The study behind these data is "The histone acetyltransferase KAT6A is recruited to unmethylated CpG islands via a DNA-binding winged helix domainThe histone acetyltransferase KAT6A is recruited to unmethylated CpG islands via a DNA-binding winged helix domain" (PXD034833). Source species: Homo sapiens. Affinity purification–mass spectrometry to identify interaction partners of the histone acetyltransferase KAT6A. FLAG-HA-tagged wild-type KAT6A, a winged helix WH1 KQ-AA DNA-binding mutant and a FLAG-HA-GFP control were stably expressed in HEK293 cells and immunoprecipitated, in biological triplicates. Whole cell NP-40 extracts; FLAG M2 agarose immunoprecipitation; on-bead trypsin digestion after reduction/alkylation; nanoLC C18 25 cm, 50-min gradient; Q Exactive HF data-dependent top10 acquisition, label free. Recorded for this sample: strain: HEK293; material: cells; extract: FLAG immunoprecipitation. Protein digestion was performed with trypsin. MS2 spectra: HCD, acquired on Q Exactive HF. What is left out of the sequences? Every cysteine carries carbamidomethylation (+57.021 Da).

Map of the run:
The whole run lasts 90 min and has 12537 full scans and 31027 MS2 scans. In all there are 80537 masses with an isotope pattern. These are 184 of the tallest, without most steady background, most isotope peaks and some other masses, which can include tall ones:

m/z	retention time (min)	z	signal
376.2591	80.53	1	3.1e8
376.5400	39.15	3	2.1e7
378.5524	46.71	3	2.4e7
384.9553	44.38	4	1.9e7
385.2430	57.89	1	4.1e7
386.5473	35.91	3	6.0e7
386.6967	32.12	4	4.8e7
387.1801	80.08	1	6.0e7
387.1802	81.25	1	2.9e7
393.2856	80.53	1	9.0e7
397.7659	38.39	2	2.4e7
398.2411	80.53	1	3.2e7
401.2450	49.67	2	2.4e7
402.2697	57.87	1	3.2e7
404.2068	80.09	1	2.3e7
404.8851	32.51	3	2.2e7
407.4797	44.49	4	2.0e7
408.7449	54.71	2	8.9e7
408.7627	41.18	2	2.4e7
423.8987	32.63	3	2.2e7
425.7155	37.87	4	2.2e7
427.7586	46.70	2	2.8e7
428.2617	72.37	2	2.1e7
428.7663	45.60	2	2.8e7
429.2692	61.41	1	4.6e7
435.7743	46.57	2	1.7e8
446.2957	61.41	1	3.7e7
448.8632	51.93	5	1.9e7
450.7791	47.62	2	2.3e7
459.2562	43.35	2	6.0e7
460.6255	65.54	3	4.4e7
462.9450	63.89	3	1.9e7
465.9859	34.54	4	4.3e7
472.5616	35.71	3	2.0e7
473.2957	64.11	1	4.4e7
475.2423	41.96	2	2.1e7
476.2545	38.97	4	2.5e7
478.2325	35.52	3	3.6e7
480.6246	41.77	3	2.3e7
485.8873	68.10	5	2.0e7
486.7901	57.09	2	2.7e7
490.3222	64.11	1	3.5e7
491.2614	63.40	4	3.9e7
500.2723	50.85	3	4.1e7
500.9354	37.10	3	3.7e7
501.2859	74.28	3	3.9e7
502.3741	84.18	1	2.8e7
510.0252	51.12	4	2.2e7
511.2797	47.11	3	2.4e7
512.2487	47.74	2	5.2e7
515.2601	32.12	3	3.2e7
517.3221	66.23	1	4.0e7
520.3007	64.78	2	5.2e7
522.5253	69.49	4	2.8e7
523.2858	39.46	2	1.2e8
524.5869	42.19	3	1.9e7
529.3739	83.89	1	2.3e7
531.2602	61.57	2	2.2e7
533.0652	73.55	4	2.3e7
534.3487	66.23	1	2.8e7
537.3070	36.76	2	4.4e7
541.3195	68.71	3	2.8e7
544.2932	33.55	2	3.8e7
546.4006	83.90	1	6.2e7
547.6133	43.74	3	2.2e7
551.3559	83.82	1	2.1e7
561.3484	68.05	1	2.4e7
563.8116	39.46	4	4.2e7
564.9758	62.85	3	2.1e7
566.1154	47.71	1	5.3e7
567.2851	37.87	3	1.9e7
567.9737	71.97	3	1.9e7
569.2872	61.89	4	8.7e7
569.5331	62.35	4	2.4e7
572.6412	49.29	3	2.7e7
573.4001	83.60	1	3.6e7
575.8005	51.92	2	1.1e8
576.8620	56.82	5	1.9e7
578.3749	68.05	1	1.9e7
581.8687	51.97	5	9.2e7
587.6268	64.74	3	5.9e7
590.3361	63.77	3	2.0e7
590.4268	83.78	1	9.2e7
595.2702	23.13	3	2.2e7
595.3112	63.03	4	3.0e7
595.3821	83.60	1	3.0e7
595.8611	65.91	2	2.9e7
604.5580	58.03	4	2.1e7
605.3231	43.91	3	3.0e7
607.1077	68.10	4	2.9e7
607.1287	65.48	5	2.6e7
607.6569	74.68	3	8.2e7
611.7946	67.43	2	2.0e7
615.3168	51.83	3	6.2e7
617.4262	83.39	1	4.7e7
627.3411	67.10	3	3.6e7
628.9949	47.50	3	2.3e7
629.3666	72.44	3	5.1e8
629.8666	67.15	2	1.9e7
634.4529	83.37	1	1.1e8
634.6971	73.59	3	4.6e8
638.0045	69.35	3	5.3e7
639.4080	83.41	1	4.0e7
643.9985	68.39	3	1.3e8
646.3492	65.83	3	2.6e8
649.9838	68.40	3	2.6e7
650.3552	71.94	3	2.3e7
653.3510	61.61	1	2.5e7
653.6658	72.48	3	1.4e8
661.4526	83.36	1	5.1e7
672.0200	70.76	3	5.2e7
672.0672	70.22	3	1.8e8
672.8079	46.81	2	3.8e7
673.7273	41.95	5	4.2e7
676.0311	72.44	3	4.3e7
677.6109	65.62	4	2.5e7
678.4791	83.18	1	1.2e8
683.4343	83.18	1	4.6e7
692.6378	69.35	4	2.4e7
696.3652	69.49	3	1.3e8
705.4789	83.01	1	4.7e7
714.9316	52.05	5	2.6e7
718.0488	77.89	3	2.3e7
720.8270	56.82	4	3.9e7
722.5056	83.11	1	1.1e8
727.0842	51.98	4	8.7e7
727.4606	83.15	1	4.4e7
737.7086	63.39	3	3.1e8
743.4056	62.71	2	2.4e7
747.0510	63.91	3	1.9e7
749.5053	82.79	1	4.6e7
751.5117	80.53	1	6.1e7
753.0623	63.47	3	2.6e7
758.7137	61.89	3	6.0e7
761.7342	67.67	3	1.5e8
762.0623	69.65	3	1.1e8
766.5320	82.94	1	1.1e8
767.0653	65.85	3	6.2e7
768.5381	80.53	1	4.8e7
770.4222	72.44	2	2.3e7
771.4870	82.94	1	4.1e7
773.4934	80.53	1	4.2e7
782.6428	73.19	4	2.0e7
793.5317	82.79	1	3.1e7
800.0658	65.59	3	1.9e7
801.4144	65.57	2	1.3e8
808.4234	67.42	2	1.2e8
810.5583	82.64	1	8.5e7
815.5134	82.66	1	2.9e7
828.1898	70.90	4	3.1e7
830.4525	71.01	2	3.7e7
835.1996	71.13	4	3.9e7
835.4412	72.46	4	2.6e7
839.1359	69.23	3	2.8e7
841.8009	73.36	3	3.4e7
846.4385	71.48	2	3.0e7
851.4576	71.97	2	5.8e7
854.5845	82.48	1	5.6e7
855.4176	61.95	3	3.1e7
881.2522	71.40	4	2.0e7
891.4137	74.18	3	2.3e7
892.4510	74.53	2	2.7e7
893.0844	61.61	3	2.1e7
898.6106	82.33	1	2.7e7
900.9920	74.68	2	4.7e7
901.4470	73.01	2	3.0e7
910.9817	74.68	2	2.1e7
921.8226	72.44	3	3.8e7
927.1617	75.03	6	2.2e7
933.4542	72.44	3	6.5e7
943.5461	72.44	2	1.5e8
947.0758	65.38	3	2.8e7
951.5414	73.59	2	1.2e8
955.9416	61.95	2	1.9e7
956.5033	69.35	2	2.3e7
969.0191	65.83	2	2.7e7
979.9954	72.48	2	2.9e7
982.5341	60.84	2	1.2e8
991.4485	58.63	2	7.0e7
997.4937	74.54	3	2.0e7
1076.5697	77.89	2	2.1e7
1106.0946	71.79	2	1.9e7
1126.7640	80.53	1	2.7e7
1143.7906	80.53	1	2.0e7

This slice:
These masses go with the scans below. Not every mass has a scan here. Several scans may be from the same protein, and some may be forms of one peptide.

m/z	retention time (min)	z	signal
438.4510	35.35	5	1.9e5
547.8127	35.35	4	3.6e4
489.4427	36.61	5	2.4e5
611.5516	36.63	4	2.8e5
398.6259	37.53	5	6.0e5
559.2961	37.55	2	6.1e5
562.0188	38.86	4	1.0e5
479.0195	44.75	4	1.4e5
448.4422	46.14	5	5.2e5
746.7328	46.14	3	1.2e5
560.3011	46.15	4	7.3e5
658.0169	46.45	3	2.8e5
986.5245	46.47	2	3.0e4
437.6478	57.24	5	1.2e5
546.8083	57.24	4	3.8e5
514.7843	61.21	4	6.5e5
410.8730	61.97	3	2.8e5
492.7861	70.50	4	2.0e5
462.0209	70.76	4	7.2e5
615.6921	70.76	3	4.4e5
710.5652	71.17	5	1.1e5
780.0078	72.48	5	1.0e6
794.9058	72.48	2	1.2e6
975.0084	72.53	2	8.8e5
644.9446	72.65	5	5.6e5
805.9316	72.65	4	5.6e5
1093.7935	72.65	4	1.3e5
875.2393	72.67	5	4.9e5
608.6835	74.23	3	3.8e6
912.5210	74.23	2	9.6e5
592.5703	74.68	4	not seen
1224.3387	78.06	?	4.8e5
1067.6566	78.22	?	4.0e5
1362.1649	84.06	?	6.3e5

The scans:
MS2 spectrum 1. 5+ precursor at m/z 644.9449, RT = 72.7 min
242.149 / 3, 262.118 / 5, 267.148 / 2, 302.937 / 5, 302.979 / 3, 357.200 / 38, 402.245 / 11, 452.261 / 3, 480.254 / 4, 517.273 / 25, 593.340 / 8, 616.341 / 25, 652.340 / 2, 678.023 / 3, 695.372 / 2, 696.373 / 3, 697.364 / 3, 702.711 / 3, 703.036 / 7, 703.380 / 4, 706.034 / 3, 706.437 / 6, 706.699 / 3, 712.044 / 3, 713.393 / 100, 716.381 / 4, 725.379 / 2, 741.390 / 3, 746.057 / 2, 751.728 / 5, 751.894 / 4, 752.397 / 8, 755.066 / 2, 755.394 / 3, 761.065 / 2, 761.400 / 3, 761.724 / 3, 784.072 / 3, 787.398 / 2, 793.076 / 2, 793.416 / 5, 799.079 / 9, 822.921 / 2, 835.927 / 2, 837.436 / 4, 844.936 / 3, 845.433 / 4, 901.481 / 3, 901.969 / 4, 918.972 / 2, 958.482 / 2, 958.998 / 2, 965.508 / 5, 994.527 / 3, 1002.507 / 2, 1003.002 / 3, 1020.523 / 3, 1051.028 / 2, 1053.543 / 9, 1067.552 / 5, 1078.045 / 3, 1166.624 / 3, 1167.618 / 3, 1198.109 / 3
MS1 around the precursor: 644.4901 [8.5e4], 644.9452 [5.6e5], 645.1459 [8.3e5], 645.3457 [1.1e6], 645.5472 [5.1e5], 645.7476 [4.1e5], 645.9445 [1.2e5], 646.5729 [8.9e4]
Leading candidate: AGLTHLITMDLHQKEIQGFFNIPVDNLR
Conf.: 0.99
From: Phosphoribosyl pyrophosphate synthase-associated protein 2 (PRPSAP2, O60256)
Explained peaks: b3 at 242.149 | internal-FN at 262.118 | y6^2 at 357.200 | y3 at 402.245 | a5 at 452.261 | b5 at 480.254 | y4 at 517.273 | b6 at 593.340 | y5 at 616.341 | b12^2 at 652.340 | y6-H2O at 695.372 | y6-NH3 at 696.373 | b19^3 at 712.044 | y6 at 713.393 | b13^2 at 716.381 | b20^3 at 761.065 | b20^3 13C at 761.400 | y19^3 at 761.724 | b21^3 at 799.079 | y14-NH3^2 at 822.921 | b15-H2O^2 at 835.927 | b15^2 at 844.936 | b15^2 13C at 845.433 | b16^2 at 901.481 | b17^2 at 965.508 | b10 at 1053.543 | b19^2 at 1067.552 | b11 at 1166.624 | b11 13C at 1167.618 | b21^2 at 1198.109

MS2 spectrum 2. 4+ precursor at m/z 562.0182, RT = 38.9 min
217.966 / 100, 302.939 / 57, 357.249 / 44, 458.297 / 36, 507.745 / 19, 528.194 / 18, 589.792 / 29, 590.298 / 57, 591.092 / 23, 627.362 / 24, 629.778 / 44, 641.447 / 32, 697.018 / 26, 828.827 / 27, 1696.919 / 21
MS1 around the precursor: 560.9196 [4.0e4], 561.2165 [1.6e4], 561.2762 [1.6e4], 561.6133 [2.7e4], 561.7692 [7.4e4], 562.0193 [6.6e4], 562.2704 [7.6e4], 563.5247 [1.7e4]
Leading candidate: KRDHANYEEDENGDITPIK as its M+1 isotope
Conf.: 0.50
Runners-up: KRDHANYEEDEN(deam)GDITPIK, probability 0.10
From: M-phase phosphoprotein 6 (MPHOSPH6, Q99547), if the peptide is right
Explained peaks for the first candidate: y3 at 357.249 | y4 at 458.297 | b8^2 at 507.745 | b10^2 at 629.778 | b14-NH3^2 at 828.827

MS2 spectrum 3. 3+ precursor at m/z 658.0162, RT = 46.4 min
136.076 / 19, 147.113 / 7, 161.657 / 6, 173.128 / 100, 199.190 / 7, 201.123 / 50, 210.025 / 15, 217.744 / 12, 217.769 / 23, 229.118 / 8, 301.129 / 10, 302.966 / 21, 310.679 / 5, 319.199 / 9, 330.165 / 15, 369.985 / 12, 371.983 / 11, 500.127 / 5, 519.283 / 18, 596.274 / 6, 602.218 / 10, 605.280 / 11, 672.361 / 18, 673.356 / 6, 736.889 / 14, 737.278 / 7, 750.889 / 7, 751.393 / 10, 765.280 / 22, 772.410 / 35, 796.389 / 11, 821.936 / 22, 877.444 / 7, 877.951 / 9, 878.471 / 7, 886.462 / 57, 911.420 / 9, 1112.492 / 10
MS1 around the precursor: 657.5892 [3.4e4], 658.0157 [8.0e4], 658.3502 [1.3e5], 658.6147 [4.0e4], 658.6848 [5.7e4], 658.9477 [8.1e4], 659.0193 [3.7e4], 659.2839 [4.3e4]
Leading candidate: TVEVAEGEAVRTPQSVTAK
Conf.: 0.90
From: Protein LYRIC (MTDH, Q86UE4)
Explained peaks: y1 at 147.113 | a2 at 173.128 | b2 at 201.123 | internal-VE at 229.118 | y3 at 319.199 | b3 at 330.165 | y13^2 at 672.361 | y14^2 at 736.889 | y15^2 at 772.410 | y16^2 at 821.936 | b17^2 at 877.951 | y17^2 at 886.462

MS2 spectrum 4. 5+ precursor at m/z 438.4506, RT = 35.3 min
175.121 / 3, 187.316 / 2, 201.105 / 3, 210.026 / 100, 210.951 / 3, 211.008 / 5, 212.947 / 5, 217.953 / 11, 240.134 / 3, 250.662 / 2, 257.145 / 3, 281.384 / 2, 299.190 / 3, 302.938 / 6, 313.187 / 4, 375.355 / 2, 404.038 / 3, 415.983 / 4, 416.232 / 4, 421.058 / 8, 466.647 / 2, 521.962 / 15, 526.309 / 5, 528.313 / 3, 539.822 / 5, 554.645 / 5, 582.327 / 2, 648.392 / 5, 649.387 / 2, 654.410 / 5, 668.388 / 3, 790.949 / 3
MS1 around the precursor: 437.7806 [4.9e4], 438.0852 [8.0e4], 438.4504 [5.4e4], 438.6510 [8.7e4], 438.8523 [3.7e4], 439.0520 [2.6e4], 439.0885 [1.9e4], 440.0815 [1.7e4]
Leading candidate: AKKEAPPMEKPEVVKTHLR
Conf.: 0.90
From: Small ribosomal subunit protein uS19 (RPS15, P62841)
Explained peaks: y1 at 175.121 | b6^2 at 313.187 | y13^3 at 521.962 | y4 at 526.309 | b5 at 528.313 | y9^2 at 539.822 | y5 at 654.410 | y11^2 at 668.388

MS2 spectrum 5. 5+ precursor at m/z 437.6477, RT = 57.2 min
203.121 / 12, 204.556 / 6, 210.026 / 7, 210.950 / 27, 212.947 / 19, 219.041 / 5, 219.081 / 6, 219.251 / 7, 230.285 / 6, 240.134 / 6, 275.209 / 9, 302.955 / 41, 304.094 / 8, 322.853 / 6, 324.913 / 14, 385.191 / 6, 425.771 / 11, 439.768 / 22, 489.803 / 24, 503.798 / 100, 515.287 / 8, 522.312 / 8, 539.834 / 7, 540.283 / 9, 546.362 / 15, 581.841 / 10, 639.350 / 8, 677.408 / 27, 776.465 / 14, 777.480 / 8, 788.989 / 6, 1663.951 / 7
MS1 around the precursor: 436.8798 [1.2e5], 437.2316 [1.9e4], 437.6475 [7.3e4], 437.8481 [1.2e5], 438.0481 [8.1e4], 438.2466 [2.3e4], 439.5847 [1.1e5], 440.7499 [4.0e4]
Leading candidate: GRLNRLPAAGVGDMVMATVKK
Conf.: 0.90
From: Large ribosomal subunit protein uL14 (RPL23, P62829)
Explained peaks: internal-PAA at 240.134 | y2 at 275.209 | internal-GDM at 304.094 | b8^2 at 439.768 | b10^2 at 503.798 | y10^2 at 540.283 | y5 at 546.362 | b12^2 at 581.841 | b13^2 at 639.350 | y6 at 677.408 | y7 at 776.465

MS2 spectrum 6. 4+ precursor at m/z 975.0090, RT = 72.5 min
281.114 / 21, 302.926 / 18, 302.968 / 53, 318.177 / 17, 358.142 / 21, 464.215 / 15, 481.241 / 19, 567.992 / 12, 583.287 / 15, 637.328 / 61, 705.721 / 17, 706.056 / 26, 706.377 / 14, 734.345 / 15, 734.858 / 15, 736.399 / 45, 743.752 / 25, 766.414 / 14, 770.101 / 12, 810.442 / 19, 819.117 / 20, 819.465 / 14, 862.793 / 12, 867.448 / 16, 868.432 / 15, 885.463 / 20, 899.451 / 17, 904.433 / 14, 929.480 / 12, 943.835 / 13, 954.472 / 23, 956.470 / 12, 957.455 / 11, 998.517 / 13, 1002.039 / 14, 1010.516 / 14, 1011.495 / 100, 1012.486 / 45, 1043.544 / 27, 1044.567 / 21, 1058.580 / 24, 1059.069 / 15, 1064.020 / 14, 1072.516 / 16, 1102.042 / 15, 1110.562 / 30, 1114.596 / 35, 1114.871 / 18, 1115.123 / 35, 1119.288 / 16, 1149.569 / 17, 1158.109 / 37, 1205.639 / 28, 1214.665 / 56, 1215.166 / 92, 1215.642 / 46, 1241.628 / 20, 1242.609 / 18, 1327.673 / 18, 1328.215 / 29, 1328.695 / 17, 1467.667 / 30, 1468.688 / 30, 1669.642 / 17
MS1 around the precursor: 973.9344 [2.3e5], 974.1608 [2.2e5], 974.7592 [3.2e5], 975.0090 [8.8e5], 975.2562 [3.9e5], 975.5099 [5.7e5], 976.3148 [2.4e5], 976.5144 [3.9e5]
Leading candidate: EAPPMEKPEVVKTHLRDMIILPEMVGSMVGVYNGK as its M+2 isotope
Conf.: 0.90
From: Small ribosomal subunit protein uS19 (RPS15, P62841)
Explained peaks: y3 at 318.177 | internal-PME at 358.142 | y4-NH3 at 464.215 | y4 at 481.241 | internal-PPMEK at 583.287 | y6 at 637.328 | y14^2 at 734.345 | y7 at 736.399 | y8 at 867.448 | b23^3 at 885.463 | y9 at 954.472 | y10 at 1011.495 | y11 at 1110.562 | b20^2 at 1158.109 | b21-H2O^2 at 1205.639 | b21^2 at 1214.665 | b21^2 13C at 1215.166

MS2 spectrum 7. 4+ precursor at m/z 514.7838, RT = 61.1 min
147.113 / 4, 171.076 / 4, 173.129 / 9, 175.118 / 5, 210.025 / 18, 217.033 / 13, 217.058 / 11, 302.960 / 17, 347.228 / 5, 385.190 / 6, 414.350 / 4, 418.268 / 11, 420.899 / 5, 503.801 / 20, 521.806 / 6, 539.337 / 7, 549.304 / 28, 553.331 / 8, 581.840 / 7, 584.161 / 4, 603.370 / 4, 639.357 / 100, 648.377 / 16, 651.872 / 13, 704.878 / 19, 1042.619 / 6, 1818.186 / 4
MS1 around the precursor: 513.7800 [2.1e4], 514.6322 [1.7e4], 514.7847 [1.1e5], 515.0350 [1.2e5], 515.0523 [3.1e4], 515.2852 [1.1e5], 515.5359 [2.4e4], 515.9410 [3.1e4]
Against scan 5, the neutral mass is about 128.10 Da lighter. The peaks in common include scan 5's b10^2, b12^2 and b13^2. Moved by the same mass: that scan's y2 to 147.113 (y1 here), y5 to 418.268 (y4 here), y6 to 549.304 (y5 here), y7 to 648.377 (y6 here).
Leading candidate: GRLNRLPAAGVGDMVMATVK
Conf.: 0.90
From: Large ribosomal subunit protein uL14 (RPL23, P62829)
Explained peaks: y1 at 147.113 | y3 at 347.228 | y4 at 418.268 | b10^2 at 503.801 | y5 at 549.304 | b11^2 at 553.331 | b12^2 at 581.840 | b13^2 at 639.357 | y6 at 648.377 | b14^2 at 704.878

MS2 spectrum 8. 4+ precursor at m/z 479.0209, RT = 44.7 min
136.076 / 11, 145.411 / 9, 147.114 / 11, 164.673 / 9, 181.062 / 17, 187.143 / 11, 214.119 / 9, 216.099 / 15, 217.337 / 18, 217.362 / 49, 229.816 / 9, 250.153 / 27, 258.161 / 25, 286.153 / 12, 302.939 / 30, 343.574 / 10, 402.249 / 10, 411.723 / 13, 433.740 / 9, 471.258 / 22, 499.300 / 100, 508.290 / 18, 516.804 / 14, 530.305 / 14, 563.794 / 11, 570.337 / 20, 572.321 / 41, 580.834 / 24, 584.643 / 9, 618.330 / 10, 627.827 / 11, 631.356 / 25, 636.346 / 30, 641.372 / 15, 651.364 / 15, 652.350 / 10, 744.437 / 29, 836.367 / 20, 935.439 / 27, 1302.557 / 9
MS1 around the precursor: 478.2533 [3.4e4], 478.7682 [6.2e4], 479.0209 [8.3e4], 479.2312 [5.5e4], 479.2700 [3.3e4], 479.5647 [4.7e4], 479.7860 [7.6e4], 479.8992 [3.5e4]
Leading candidate: KAAEAFLRQQQAAPNLR as its M+1 isotope
Conf.: 0.99
From: Ribosome biogenesis protein BMS1 homolog (BMS1, Q14692)
Explained peaks: y4^2 at 250.153 | y3 at 402.249 | b5 at 471.258 | y4 at 499.300 | b9^2 at 508.290 | y5 at 570.337 | b10^2 at 572.321 | b6 at 618.330 | b11-NH3^2 at 627.827 | b11^2 at 636.346 | y6 at 641.372

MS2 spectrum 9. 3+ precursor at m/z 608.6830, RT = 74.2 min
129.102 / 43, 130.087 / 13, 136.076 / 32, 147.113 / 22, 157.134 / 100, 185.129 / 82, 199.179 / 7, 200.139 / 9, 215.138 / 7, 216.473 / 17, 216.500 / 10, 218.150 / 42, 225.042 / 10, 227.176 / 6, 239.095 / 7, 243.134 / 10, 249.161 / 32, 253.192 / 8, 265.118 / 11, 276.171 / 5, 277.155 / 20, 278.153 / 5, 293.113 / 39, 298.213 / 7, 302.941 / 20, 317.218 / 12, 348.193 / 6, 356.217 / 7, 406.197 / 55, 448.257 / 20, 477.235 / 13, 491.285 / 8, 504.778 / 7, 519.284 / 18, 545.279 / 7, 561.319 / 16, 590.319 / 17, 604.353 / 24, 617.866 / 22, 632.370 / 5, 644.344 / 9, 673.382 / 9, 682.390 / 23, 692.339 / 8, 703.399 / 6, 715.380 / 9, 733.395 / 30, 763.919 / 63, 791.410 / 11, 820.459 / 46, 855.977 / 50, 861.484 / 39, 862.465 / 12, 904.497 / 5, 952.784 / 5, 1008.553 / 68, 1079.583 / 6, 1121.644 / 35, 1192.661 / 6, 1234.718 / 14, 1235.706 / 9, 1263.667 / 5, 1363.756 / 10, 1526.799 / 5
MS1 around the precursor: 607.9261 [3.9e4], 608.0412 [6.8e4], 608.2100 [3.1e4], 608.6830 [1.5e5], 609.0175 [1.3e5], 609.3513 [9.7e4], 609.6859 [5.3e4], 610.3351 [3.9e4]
Leading candidate: IAIYELLFKEGVMVAK
Conf.: 0.99
From: Small ribosomal subunit protein eS10 (RPS10, P46783)
Explained peaks: y1-H2O at 129.102 | y1-NH3 at 130.087 | Y immonium at 136.076 | y1 at 147.113 | a2 at 157.134 | b2 at 185.129 | internal-LL-CO at 199.179 | y2-H2O at 200.139 | internal-EL-CO at 215.138 | y2 at 218.150 | internal-LL at 227.176 | internal-EL at 243.134 | internal-IY-CO at 249.161 | internal-YE-CO at 265.118 | internal-FK at 276.171 | internal-IY at 277.155 | internal-YE at 293.113 | b3 at 298.213 | y3 at 317.218 | internal-AIY at 348.193 | internal-ELL at 356.217 | internal-IYE at 406.197 | y4 at 448.257 | internal-AIYE at 477.235 | y9^2 at 504.778 | internal-IYEL at 519.284 | y10^2 at 561.319 | b5 at 590.319 | y6 at 604.353 | y11^2 at 617.866 | y12-H2O^2 at 673.382 | y12^2 at 682.390 | b6 at 703.399 | y7-H2O at 715.380 | y7 at 733.395 | y13^2 at 763.919 | y14^2 at 820.459 | y15^2 at 855.977 | y8 at 861.484 | y9 at 1008.553 | y10 at 1121.644 | y11 at 1234.718 | y12 at 1363.756 | y13 at 1526.799

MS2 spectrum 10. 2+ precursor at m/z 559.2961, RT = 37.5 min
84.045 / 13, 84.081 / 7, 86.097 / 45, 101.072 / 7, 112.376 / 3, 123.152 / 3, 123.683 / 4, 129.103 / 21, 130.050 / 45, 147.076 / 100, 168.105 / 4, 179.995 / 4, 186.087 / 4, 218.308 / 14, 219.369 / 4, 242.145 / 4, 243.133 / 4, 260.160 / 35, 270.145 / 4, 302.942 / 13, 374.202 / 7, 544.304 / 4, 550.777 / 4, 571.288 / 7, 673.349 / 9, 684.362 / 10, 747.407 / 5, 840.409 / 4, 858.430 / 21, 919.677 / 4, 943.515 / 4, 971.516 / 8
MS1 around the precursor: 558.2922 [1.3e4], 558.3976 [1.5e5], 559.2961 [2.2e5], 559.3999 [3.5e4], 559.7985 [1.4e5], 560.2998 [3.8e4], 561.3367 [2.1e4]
Leading candidate: SSLKGAEGQLQ
Conf.: 0.99
From: Ribosome biogenesis protein BMS1 homolog (BMS1, Q14692)
Explained peaks: E-H2O immonium at 84.045 | K-NH3 immonium at 84.081 | L/I immonium at 86.097 | Q immonium at 101.072 | y1-NH3 at 130.050 | y1 at 147.076 | internal-GQ at 186.087 | y2-NH3 at 243.133 | y2 at 260.160 | b3-H2O at 270.145 | b6 at 544.304 | precursor-NH3^2 at 550.777 | b7 at 673.349 | b9-H2O at 840.409 | b9 at 858.430 | y9 at 943.515 | b10 at 971.516

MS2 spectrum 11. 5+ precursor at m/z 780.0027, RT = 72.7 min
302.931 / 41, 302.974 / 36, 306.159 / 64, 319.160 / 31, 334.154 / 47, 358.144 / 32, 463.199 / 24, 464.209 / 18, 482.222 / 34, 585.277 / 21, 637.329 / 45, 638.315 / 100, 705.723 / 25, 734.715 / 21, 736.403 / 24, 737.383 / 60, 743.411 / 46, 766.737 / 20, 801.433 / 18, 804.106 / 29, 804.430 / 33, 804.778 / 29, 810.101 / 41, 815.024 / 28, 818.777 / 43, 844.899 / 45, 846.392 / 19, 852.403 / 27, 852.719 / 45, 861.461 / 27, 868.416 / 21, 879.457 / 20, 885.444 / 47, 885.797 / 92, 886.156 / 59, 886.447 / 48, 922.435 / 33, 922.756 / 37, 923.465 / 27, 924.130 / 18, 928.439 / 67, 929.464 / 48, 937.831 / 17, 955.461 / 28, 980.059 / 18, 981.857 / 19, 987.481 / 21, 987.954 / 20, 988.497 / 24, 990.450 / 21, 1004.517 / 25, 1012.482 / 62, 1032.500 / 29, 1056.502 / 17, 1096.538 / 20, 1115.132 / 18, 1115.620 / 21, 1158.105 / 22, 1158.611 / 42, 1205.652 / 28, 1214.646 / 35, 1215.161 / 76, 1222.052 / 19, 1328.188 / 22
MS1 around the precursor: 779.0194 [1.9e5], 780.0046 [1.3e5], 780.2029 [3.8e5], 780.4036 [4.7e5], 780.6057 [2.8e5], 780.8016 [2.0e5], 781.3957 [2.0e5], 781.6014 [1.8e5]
Leading candidate: EAPPMEKPEVVKTHLRDMIILPEMVGSMVGVYN(deam)GK
Conf.: 0.85
From: Small ribosomal subunit protein uS19 (RPS15, P62841)
Explained peaks: y3 at 319.160 | internal-PME at 358.144 | y4-H2O at 464.209 | y4 at 482.222 | y6 at 638.315 | b19^3 at 734.715 | y7 at 737.383 | b21^3 at 810.101 | y8 at 868.416 | y9 at 955.461 | y10 at 1012.482 | y20-H2O^2 at 1096.538 | b20^2 at 1158.105 | b20^2 13C at 1158.611 | b21-H2O^2 at 1205.652 | b21^2 at 1214.646

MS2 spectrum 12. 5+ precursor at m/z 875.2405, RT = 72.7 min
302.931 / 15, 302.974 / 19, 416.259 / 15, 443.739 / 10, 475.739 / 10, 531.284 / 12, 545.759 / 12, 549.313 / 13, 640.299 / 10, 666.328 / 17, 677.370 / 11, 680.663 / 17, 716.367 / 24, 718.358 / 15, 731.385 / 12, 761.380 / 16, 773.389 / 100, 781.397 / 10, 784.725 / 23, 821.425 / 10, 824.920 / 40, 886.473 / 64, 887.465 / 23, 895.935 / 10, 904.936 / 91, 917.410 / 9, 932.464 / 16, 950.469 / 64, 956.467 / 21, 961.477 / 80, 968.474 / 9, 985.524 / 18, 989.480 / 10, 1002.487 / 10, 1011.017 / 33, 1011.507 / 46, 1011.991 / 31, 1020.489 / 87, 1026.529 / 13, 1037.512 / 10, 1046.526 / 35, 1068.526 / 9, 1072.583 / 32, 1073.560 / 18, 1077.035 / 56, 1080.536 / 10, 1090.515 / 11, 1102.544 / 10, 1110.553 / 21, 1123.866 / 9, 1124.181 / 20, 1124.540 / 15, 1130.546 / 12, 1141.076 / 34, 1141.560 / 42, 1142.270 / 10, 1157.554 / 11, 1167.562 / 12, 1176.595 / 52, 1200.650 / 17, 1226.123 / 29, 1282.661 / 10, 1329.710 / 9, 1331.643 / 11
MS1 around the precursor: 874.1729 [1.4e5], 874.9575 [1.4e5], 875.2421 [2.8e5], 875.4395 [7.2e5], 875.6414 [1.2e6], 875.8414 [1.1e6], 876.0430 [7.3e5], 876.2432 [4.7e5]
Leading candidate: LGLHQQGSEPSYLDRTEQLQAVLCSTMEKSVLGGQDQLR
Conf.: 0.99
From: WD repeat-containing protein 18 (WDR18, Q9BV38)
Explained peaks: y3 at 416.259 | y8^2 at 443.739 | b9^2 at 475.739 | y4 at 531.284 | b5 at 549.313 | b12-H2O^2 at 640.299 | b6 at 677.370 | b18^3 at 680.663 | y6 at 716.367 | b19^3 at 718.358 | y7 at 773.389 | y14^2 at 781.397 | b21^3 at 784.725 | b8 at 821.425 | y15^2 at 824.920 | y8 at 886.473 | y16-H2O^2 at 895.935 | y16^2 at 904.936 | b9-H2O at 932.464 | b9 at 950.469 | b17^2 at 956.467 | y17^2 at 961.477 | y9 at 985.524 | y18-NH3^2 at 1002.487 | y18^2 at 1011.017 | b18-NH3^2 at 1011.991 | b18^2 at 1020.489 | y19-H2O^2 at 1037.512 | y19^2 at 1046.526 | b19-NH3^2 at 1068.526 | y10 at 1072.583 | b19^2 at 1077.035 | y20^2 at 1110.553 | b20^2 at 1141.076 | y30^3 at 1141.560 | b21-H2O^2 at 1167.562 | b21^2 at 1176.595 | y11 at 1200.650 | b22^2 at 1226.123 | b23^2 at 1282.661 | y12 at 1329.710

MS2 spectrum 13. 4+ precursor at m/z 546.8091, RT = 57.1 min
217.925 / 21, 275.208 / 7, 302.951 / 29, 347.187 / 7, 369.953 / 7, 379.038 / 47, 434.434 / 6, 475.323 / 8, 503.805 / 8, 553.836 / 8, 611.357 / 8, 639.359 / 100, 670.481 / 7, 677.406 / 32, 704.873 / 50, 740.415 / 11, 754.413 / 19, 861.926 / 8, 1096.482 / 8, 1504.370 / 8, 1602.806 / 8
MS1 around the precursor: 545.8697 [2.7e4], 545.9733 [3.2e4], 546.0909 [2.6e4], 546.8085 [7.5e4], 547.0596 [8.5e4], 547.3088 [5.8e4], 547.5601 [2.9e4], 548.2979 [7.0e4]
The same neutral mass as scan 5, at another charge and at about the same time. Recurring here: that scan's b10^2, b13^2, y2 and y6.
Leading candidate: GRLNRLPAAGVGDMVMATVKK
Conf.: 0.90
From: Large ribosomal subunit protein uL14 (RPL23, P62829)
Explained peaks: y2 at 275.208 | y4 at 475.323 | b10^2 at 503.805 | b13^2 at 639.359 | y6 at 677.406 | b14^2 at 704.873 | b15^2 at 754.413

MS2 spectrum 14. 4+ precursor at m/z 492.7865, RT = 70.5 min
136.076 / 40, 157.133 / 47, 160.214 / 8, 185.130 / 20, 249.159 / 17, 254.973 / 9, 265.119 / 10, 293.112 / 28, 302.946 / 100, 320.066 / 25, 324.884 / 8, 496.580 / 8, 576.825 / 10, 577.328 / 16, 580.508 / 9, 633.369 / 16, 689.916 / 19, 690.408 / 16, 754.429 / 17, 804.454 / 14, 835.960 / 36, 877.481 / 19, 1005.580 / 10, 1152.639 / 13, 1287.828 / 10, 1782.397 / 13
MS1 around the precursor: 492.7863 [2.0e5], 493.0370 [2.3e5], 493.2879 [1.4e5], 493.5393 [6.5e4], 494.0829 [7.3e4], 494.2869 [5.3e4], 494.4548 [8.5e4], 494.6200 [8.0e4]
Compared with scan 9, this peptide measures about 144.09 Da heavier. The peaks in common include that scan's b2. Moved by the same mass, divided by the ion's charge: that scan's y7 to 877.481 (y8 here), y8 to 1005.580 (y9 here), y9 to 1152.639 (y10 here), y9^2 to 576.825 (y10^2 here), y10^2 to 633.369 (y11^2 here).
Leading candidate: IAIYELLFKEGVM(ox)VAKK
Conf.: 0.99
From: Small ribosomal subunit protein eS10 (RPS10, P46783)
Explained peaks: Y immonium at 136.076 | a2 at 157.133 | b2 at 185.130 | internal-YE-CO at 265.119 | internal-YE at 293.112 | y10^2 at 576.825 | y11^2 at 633.369 | y12^2 at 689.916 | y13^2 at 754.429 | y14^2 at 835.960 | y8 at 877.481 | y9 at 1005.580 | y10 at 1152.639

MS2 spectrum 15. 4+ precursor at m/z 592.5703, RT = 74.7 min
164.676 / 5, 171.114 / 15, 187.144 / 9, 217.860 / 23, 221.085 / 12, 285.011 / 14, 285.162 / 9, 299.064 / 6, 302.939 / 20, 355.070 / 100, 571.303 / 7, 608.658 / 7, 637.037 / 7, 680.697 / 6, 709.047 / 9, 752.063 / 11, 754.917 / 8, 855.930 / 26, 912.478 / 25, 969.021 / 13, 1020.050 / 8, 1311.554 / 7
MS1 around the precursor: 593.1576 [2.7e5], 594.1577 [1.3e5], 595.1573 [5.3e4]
Leading candidate: IGASTLLSDIERQIYHHVTGR as its M+1 isotope
Conf.: 0.90
From: Deoxyribose-phosphate aldolase (DERA, Q9Y315)
Explained peaks: b2 at 171.114 | y5^2 at 285.162 | y15^3 at 608.658 | y18^3 at 709.047 | y12^2 at 754.917 | y14^2 at 855.930 | y15^2 at 912.478 | y16^2 at 969.021

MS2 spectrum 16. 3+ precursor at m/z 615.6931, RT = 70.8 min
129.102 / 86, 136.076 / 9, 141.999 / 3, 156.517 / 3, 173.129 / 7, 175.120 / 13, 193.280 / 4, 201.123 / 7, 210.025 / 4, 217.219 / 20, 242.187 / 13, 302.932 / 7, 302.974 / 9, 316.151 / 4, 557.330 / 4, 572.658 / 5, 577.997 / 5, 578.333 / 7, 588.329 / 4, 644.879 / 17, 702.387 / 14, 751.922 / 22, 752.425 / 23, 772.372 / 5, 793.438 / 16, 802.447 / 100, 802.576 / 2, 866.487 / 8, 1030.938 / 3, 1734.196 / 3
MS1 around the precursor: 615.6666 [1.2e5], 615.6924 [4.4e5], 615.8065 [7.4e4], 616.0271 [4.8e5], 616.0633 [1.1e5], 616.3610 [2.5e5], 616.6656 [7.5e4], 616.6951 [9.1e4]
Leading candidate: IKTVDISMILSEAIRR
Conf.: 0.90
From: Phosphoribosyl pyrophosphate synthase-associated protein 2 (PRPSAP2, O60256)
Explained peaks: internal-TV-CO at 173.129 | y1 at 175.120 | internal-TV at 201.123 | b2 at 242.187 | internal-TVD at 316.151 | b5 at 557.330 | y15^3 at 577.997 | y15^3 13C at 578.333 | y10^2 at 588.329 | y11^2 at 644.879 | y12^2 at 702.387 | y13^2 at 751.922 | y13^2 13C at 752.425 | y14-H2O^2 at 793.438 | y14^2 at 802.447 | y15^2 at 866.487

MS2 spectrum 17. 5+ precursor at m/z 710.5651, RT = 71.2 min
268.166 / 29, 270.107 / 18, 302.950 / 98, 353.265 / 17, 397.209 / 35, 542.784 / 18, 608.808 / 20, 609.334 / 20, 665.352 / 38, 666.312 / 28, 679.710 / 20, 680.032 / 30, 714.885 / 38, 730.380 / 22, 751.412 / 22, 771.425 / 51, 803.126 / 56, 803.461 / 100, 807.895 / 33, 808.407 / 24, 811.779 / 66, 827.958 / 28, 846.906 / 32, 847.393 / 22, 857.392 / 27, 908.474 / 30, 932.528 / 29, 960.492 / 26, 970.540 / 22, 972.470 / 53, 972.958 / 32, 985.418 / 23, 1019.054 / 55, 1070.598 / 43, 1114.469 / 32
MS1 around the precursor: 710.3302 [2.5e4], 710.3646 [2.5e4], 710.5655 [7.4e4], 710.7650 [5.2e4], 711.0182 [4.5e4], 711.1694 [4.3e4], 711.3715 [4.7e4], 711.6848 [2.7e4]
Leading candidate: no peptide assigned

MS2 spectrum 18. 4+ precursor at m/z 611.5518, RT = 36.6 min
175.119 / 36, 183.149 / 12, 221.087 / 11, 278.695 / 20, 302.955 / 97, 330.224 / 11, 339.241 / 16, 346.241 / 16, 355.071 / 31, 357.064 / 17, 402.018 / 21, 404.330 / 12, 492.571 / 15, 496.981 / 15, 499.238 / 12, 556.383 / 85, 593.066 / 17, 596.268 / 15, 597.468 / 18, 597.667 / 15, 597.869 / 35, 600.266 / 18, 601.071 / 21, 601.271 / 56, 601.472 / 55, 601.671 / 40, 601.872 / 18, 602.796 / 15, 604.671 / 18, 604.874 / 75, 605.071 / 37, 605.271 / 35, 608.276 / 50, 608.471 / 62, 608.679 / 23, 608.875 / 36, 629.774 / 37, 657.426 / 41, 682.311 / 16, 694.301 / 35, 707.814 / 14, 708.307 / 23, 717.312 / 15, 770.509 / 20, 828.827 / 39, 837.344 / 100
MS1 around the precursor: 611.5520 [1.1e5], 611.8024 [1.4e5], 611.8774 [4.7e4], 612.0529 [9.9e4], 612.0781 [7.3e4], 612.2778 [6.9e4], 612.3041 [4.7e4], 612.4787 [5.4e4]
Leading candidate: KRDHANYEEDENGDITPIKAK
Conf.: 0.90
From: M-phase phosphoprotein 6 (MPHOSPH6, Q99547)
Explained peaks: y5^2 at 278.695 | internal-PIK at 339.241 | y3 at 346.241 | b8-NH3^2 at 499.238 | y5 at 556.383 | b15^3 at 596.268 | b10^2 at 629.774 | y6 at 657.426 | b11^2 at 694.301 | y7 at 770.509 | b14-NH3^2 at 828.827 | b14^2 at 837.344

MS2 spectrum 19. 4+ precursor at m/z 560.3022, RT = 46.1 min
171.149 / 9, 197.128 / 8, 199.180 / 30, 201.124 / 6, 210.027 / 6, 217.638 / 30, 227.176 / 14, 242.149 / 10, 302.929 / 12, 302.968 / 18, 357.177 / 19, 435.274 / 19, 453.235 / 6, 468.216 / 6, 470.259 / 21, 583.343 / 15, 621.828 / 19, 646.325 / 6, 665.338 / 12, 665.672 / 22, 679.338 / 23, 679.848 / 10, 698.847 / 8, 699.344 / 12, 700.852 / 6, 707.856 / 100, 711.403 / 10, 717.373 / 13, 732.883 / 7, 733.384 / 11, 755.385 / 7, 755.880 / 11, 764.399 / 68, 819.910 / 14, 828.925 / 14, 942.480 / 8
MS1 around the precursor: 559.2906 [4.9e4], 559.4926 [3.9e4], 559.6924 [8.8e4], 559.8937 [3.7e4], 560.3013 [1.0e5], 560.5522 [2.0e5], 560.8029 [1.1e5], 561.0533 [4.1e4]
Leading candidate: LLQDLQLGDEEDARKRNPK
Conf.: 0.99
From: Ribosome biogenesis protein BMS1 homolog (BMS1, Q14692)
Explained peaks: a2 at 199.180 | b2 at 227.176 | internal-LQ at 242.149 | internal-LQD at 357.177 | y7^2 at 435.274 | y11^3 at 453.235 | b4 at 470.259 | b5 at 583.343 | y10^2 at 621.828 | b17^3 at 665.672 | y11^2 at 679.338 | y12-H2O^2 at 698.847 | y12-NH3^2 at 699.344 | y12^2 at 707.856 | b6 at 711.403 | y13-H2O^2 at 755.385 | y13-NH3^2 at 755.880 | y13^2 at 764.399 | y14-NH3^2 at 819.910 | y16^2 at 942.480

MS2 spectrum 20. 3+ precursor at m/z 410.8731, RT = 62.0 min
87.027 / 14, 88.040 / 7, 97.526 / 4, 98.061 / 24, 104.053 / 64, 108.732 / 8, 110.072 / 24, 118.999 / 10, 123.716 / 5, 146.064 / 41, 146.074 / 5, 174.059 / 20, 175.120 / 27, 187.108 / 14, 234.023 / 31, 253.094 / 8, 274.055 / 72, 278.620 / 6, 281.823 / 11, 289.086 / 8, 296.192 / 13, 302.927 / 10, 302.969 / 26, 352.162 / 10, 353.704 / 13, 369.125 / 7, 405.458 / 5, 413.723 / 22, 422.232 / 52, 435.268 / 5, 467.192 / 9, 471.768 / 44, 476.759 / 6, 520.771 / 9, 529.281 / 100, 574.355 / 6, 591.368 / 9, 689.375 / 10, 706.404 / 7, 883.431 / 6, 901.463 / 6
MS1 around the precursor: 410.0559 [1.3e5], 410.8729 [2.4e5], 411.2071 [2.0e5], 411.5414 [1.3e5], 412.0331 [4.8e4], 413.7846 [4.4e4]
Leading candidate: (ac)-MDVHDLFRR
Conf.: 0.99
From: Probable ATP-dependent RNA helicase DDX52 (DDX52, Q9Y2R4)
Explained peaks: D immonium at 88.040 | M immonium at 104.053 | H immonium at 110.072 | a1 at 146.064 | b1 at 174.059 | y1 at 175.120 | internal-HD at 253.094 | y6^3 at 281.823 | b2 at 289.086 | y4^2 at 296.192 | internal-DVH at 352.162 | y5^2 at 353.704 | y6-NH3^2 at 413.723 | y6^2 at 422.232 | internal-DVHD at 467.192 | y7^2 at 471.768 | y8-NH3^2 at 520.771 | y8^2 at 529.281 | y4-NH3 at 574.355 | y4 at 591.368 | y5-NH3 at 689.375 | y5 at 706.404

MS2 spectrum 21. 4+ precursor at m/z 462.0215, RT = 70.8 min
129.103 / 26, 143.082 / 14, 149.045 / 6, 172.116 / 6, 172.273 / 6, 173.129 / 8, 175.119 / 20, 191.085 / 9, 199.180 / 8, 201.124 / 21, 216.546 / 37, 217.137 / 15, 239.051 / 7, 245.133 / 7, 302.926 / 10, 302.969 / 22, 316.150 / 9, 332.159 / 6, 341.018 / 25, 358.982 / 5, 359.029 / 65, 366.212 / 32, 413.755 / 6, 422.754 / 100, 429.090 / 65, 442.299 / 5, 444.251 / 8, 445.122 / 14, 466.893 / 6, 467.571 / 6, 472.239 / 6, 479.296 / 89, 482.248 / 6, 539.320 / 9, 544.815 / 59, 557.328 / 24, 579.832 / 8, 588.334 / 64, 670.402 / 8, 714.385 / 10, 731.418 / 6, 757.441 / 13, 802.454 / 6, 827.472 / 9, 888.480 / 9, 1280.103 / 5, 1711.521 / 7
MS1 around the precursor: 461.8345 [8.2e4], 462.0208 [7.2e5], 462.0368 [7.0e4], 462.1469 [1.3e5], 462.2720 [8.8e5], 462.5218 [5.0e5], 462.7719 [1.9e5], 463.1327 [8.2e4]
Same neutral mass as scan 16, in a different charge state and at about the same time. Recurring here: that scan's b5, y1, y10^2 and y14^2.
Leading candidate: IKTVDISMILSEAIRR
Conf.: 0.99
From: Phosphoribosyl pyrophosphate synthase-associated protein 2 (PRPSAP2, O60256)
Explained peaks: internal-TV-CO at 173.129 | y1 at 175.119 | internal-TV at 201.124 | internal-MI-CO at 217.137 | internal-MI at 245.133 | internal-TVD at 316.150 | y6^2 at 366.212 | y7-H2O^2 at 413.755 | y7^2 at 422.754 | b4 at 442.299 | y8^2 at 479.296 | b5-H2O at 539.320 | y9^2 at 544.815 | b5 at 557.328 | y10^2 at 588.334 | b6 at 670.402 | y6-NH3 at 714.385 | y6 at 731.418 | b7 at 757.441 | y14^2 at 802.454 | y7-NH3 at 827.472 | b8 at 888.480

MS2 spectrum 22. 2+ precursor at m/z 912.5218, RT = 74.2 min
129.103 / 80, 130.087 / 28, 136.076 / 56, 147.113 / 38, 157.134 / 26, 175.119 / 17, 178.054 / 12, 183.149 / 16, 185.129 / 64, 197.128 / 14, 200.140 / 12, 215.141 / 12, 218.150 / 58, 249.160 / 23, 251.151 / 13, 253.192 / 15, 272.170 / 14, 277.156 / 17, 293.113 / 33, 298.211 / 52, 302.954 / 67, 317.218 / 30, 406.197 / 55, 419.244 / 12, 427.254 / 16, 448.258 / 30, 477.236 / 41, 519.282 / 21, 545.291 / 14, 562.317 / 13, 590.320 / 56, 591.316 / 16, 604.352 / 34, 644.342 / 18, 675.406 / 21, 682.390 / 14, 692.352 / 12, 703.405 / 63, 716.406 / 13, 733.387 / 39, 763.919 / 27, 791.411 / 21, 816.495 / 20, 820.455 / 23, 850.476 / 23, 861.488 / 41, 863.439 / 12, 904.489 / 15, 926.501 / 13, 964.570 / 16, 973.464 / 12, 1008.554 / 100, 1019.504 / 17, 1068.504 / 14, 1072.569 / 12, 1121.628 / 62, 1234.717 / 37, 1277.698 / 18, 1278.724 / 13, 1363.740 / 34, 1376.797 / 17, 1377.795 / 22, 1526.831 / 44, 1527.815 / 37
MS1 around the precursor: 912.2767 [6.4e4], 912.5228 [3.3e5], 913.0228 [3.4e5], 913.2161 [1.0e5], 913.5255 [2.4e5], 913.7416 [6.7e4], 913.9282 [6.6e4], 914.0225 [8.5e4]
Same neutral mass as scan 9, in a different charge state and at about the same time. Shared peaks include scan 9's y9, y10, y11, y12, y12^2, y13, y13^2 and y14^2.
Leading candidate: IAIYELLFKEGVMVAK
Conf.: 0.99
From: Small ribosomal subunit protein eS10 (RPS10, P46783)
Explained peaks: y1-H2O at 129.103 | y1-NH3 at 130.087 | Y immonium at 136.076 | y1 at 147.113 | a2 at 157.134 | b2 at 185.129 | y2-H2O at 200.140 | y2 at 218.150 | internal-IY-CO at 249.160 | internal-IY at 277.156 | internal-YE at 293.113 | b3 at 298.211 | y3 at 317.218 | internal-IYE at 406.197 | y4 at 448.258 | internal-AIYE at 477.236 | internal-IYEL at 519.282 | b5 at 590.320 | y6 at 604.352 | a6 at 675.406 | y12^2 at 682.390 | b6 at 703.405 | y7 at 733.387 | y13^2 at 763.919 | b7 at 816.495 | y14^2 at 820.455 | y8 at 861.488 | y9 at 1008.554 | y10 at 1121.628 | y11 at 1234.717 | b11 at 1277.698 | y12 at 1363.740 | b12 at 1376.797 | b12 13C at 1377.795 | y13 at 1526.831

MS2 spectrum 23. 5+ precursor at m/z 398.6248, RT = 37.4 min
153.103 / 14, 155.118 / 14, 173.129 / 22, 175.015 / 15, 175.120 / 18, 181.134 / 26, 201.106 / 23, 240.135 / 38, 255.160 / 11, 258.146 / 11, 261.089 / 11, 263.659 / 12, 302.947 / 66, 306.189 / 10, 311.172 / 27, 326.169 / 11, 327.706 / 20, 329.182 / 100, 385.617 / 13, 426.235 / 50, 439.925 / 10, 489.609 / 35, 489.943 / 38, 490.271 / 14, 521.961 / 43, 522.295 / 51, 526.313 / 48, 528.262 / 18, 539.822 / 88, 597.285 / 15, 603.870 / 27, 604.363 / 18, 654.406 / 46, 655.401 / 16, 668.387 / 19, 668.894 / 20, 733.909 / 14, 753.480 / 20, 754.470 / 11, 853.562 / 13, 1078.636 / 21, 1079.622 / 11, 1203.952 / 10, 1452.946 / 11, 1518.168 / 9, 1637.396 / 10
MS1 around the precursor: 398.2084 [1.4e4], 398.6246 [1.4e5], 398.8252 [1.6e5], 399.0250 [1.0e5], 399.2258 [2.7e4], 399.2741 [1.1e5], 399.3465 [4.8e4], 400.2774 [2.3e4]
Against scan 4, the neutral mass is about 199.13 Da lighter. The peaks in common include that scan's y1, y4, y5, y9^2, y11^2 and y13^3. Shifted by that mass: scan 4's b5 to 329.182 (b3 here).
Leading candidate: KEAPPMEKPEVVKTHLR
Conf.: 0.99
From: Small ribosomal subunit protein uS19 (RPS15, P62841)
Explained peaks: y1 at 175.120 | b2-H2O at 240.135 | b2 at 258.146 | internal-ME at 261.089 | y4^2 at 263.659 | b3-H2O at 311.172 | internal-PEV at 326.169 | y5^2 at 327.706 | b3 at 329.182 | b4 at 426.235 | y12^3 at 489.609 | y12^3 13C at 489.943 | y13^3 at 521.961 | y13^3 13C at 522.295 | y4 at 526.313 | y9^2 at 539.822 | y10^2 at 603.870 | y5 at 654.406 | y11^2 at 668.387 | y11^2 13C at 668.894 | y12^2 at 733.909 | y6 at 753.480 | y9 at 1078.636

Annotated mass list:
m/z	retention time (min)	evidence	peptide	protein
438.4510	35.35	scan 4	AKKEAPPMEKPEVVKTHLR	RPS15
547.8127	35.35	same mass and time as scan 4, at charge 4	AKKEAPPMEKPEVVKTHLR	RPS15
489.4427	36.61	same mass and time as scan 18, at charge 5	KRDHANYEEDENGDITPIKAK	MPHOSPH6
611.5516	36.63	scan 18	KRDHANYEEDENGDITPIKAK	MPHOSPH6
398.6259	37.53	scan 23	KEAPPMEKPEVVKTHLR	RPS15
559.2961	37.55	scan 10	SSLKGAEGQLQ	BMS1
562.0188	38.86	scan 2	KRDHANYEEDENGDITPIK as its M+1 isotope (only a guess)	MPHOSPH6, if the peptide is right
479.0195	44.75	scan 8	KAAEAFLRQQQAAPNLR as its M+1 isotope	BMS1
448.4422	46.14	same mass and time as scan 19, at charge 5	LLQDLQLGDEEDARKRNPK	BMS1
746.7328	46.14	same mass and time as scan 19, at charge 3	LLQDLQLGDEEDARKRNPK	BMS1
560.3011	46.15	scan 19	LLQDLQLGDEEDARKRNPK	BMS1
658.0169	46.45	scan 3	TVEVAEGEAVRTPQSVTAK	MTDH
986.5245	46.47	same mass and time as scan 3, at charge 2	TVEVAEGEAVRTPQSVTAK	MTDH
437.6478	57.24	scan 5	GRLNRLPAAGVGDMVMATVKK	RPL23
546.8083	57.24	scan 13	GRLNRLPAAGVGDMVMATVKK	RPL23
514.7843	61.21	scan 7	GRLNRLPAAGVGDMVMATVK	RPL23
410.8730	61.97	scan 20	(ac)-MDVHDLFRR	DDX52
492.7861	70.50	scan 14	IAIYELLFKEGVM(ox)VAKK	RPS10
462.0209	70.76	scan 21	IKTVDISMILSEAIRR	PRPSAP2
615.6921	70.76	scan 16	IKTVDISMILSEAIRR	PRPSAP2
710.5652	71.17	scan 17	no label	-
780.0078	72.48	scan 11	EAPPMEKPEVVKTHLRDMIILPEMVGSMVGVYN(deam)GK	RPS15
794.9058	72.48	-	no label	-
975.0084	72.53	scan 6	EAPPMEKPEVVKTHLRDMIILPEMVGSMVGVYNGK as its M+2 isotope	RPS15
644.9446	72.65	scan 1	AGLTHLITMDLHQKEIQGFFNIPVDNLR	PRPSAP2
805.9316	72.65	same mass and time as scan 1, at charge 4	AGLTHLITMDLHQKEIQGFFNIPVDNLR	PRPSAP2
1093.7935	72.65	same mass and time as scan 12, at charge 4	LGLHQQGSEPSYLDRTEQLQAVLCSTMEKSVLGGQDQLR	WDR18
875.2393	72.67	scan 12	LGLHQQGSEPSYLDRTEQLQAVLCSTMEKSVLGGQDQLR	WDR18
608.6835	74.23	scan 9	IAIYELLFKEGVMVAK	RPS10
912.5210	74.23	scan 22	IAIYELLFKEGVMVAK	RPS10
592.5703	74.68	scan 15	IGASTLLSDIERQIYHHVTGR as its M+1 isotope	DERA
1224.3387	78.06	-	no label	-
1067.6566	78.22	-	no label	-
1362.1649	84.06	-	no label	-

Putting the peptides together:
- Scans 1, 16 and 21: 2 peptides of Phosphoribosyl pyrophosphate synthase-associated protein 2 (PRPSAP2, O60256). These scans cover residues 137-164 and 336-351 of its 369 residues.
- Scans 4, 6, 11 and 23: 3 peptides of Small ribosomal subunit protein uS19 (RPS15, P62841). These scans cover residues 63-100 of its 145 residues.
- Scans 5, 7 and 13: 2 peptides of Large ribosomal subunit protein uL14 (RPL23, P62829). These scans cover residues 47-67 of its 140 residues.
- Scans 8, 10 and 19: 3 peptides of Ribosome biogenesis protein BMS1 homolog (BMS1, Q14692). These scans cover residues 25-43, 674-690 and 1272-1282 of its 1282 residues.
- Scans 9, 14 and 22: 2 peptides of Small ribosomal subunit protein eS10 (RPS10, P46783). These scans cover residues 9-25 of its 165 residues.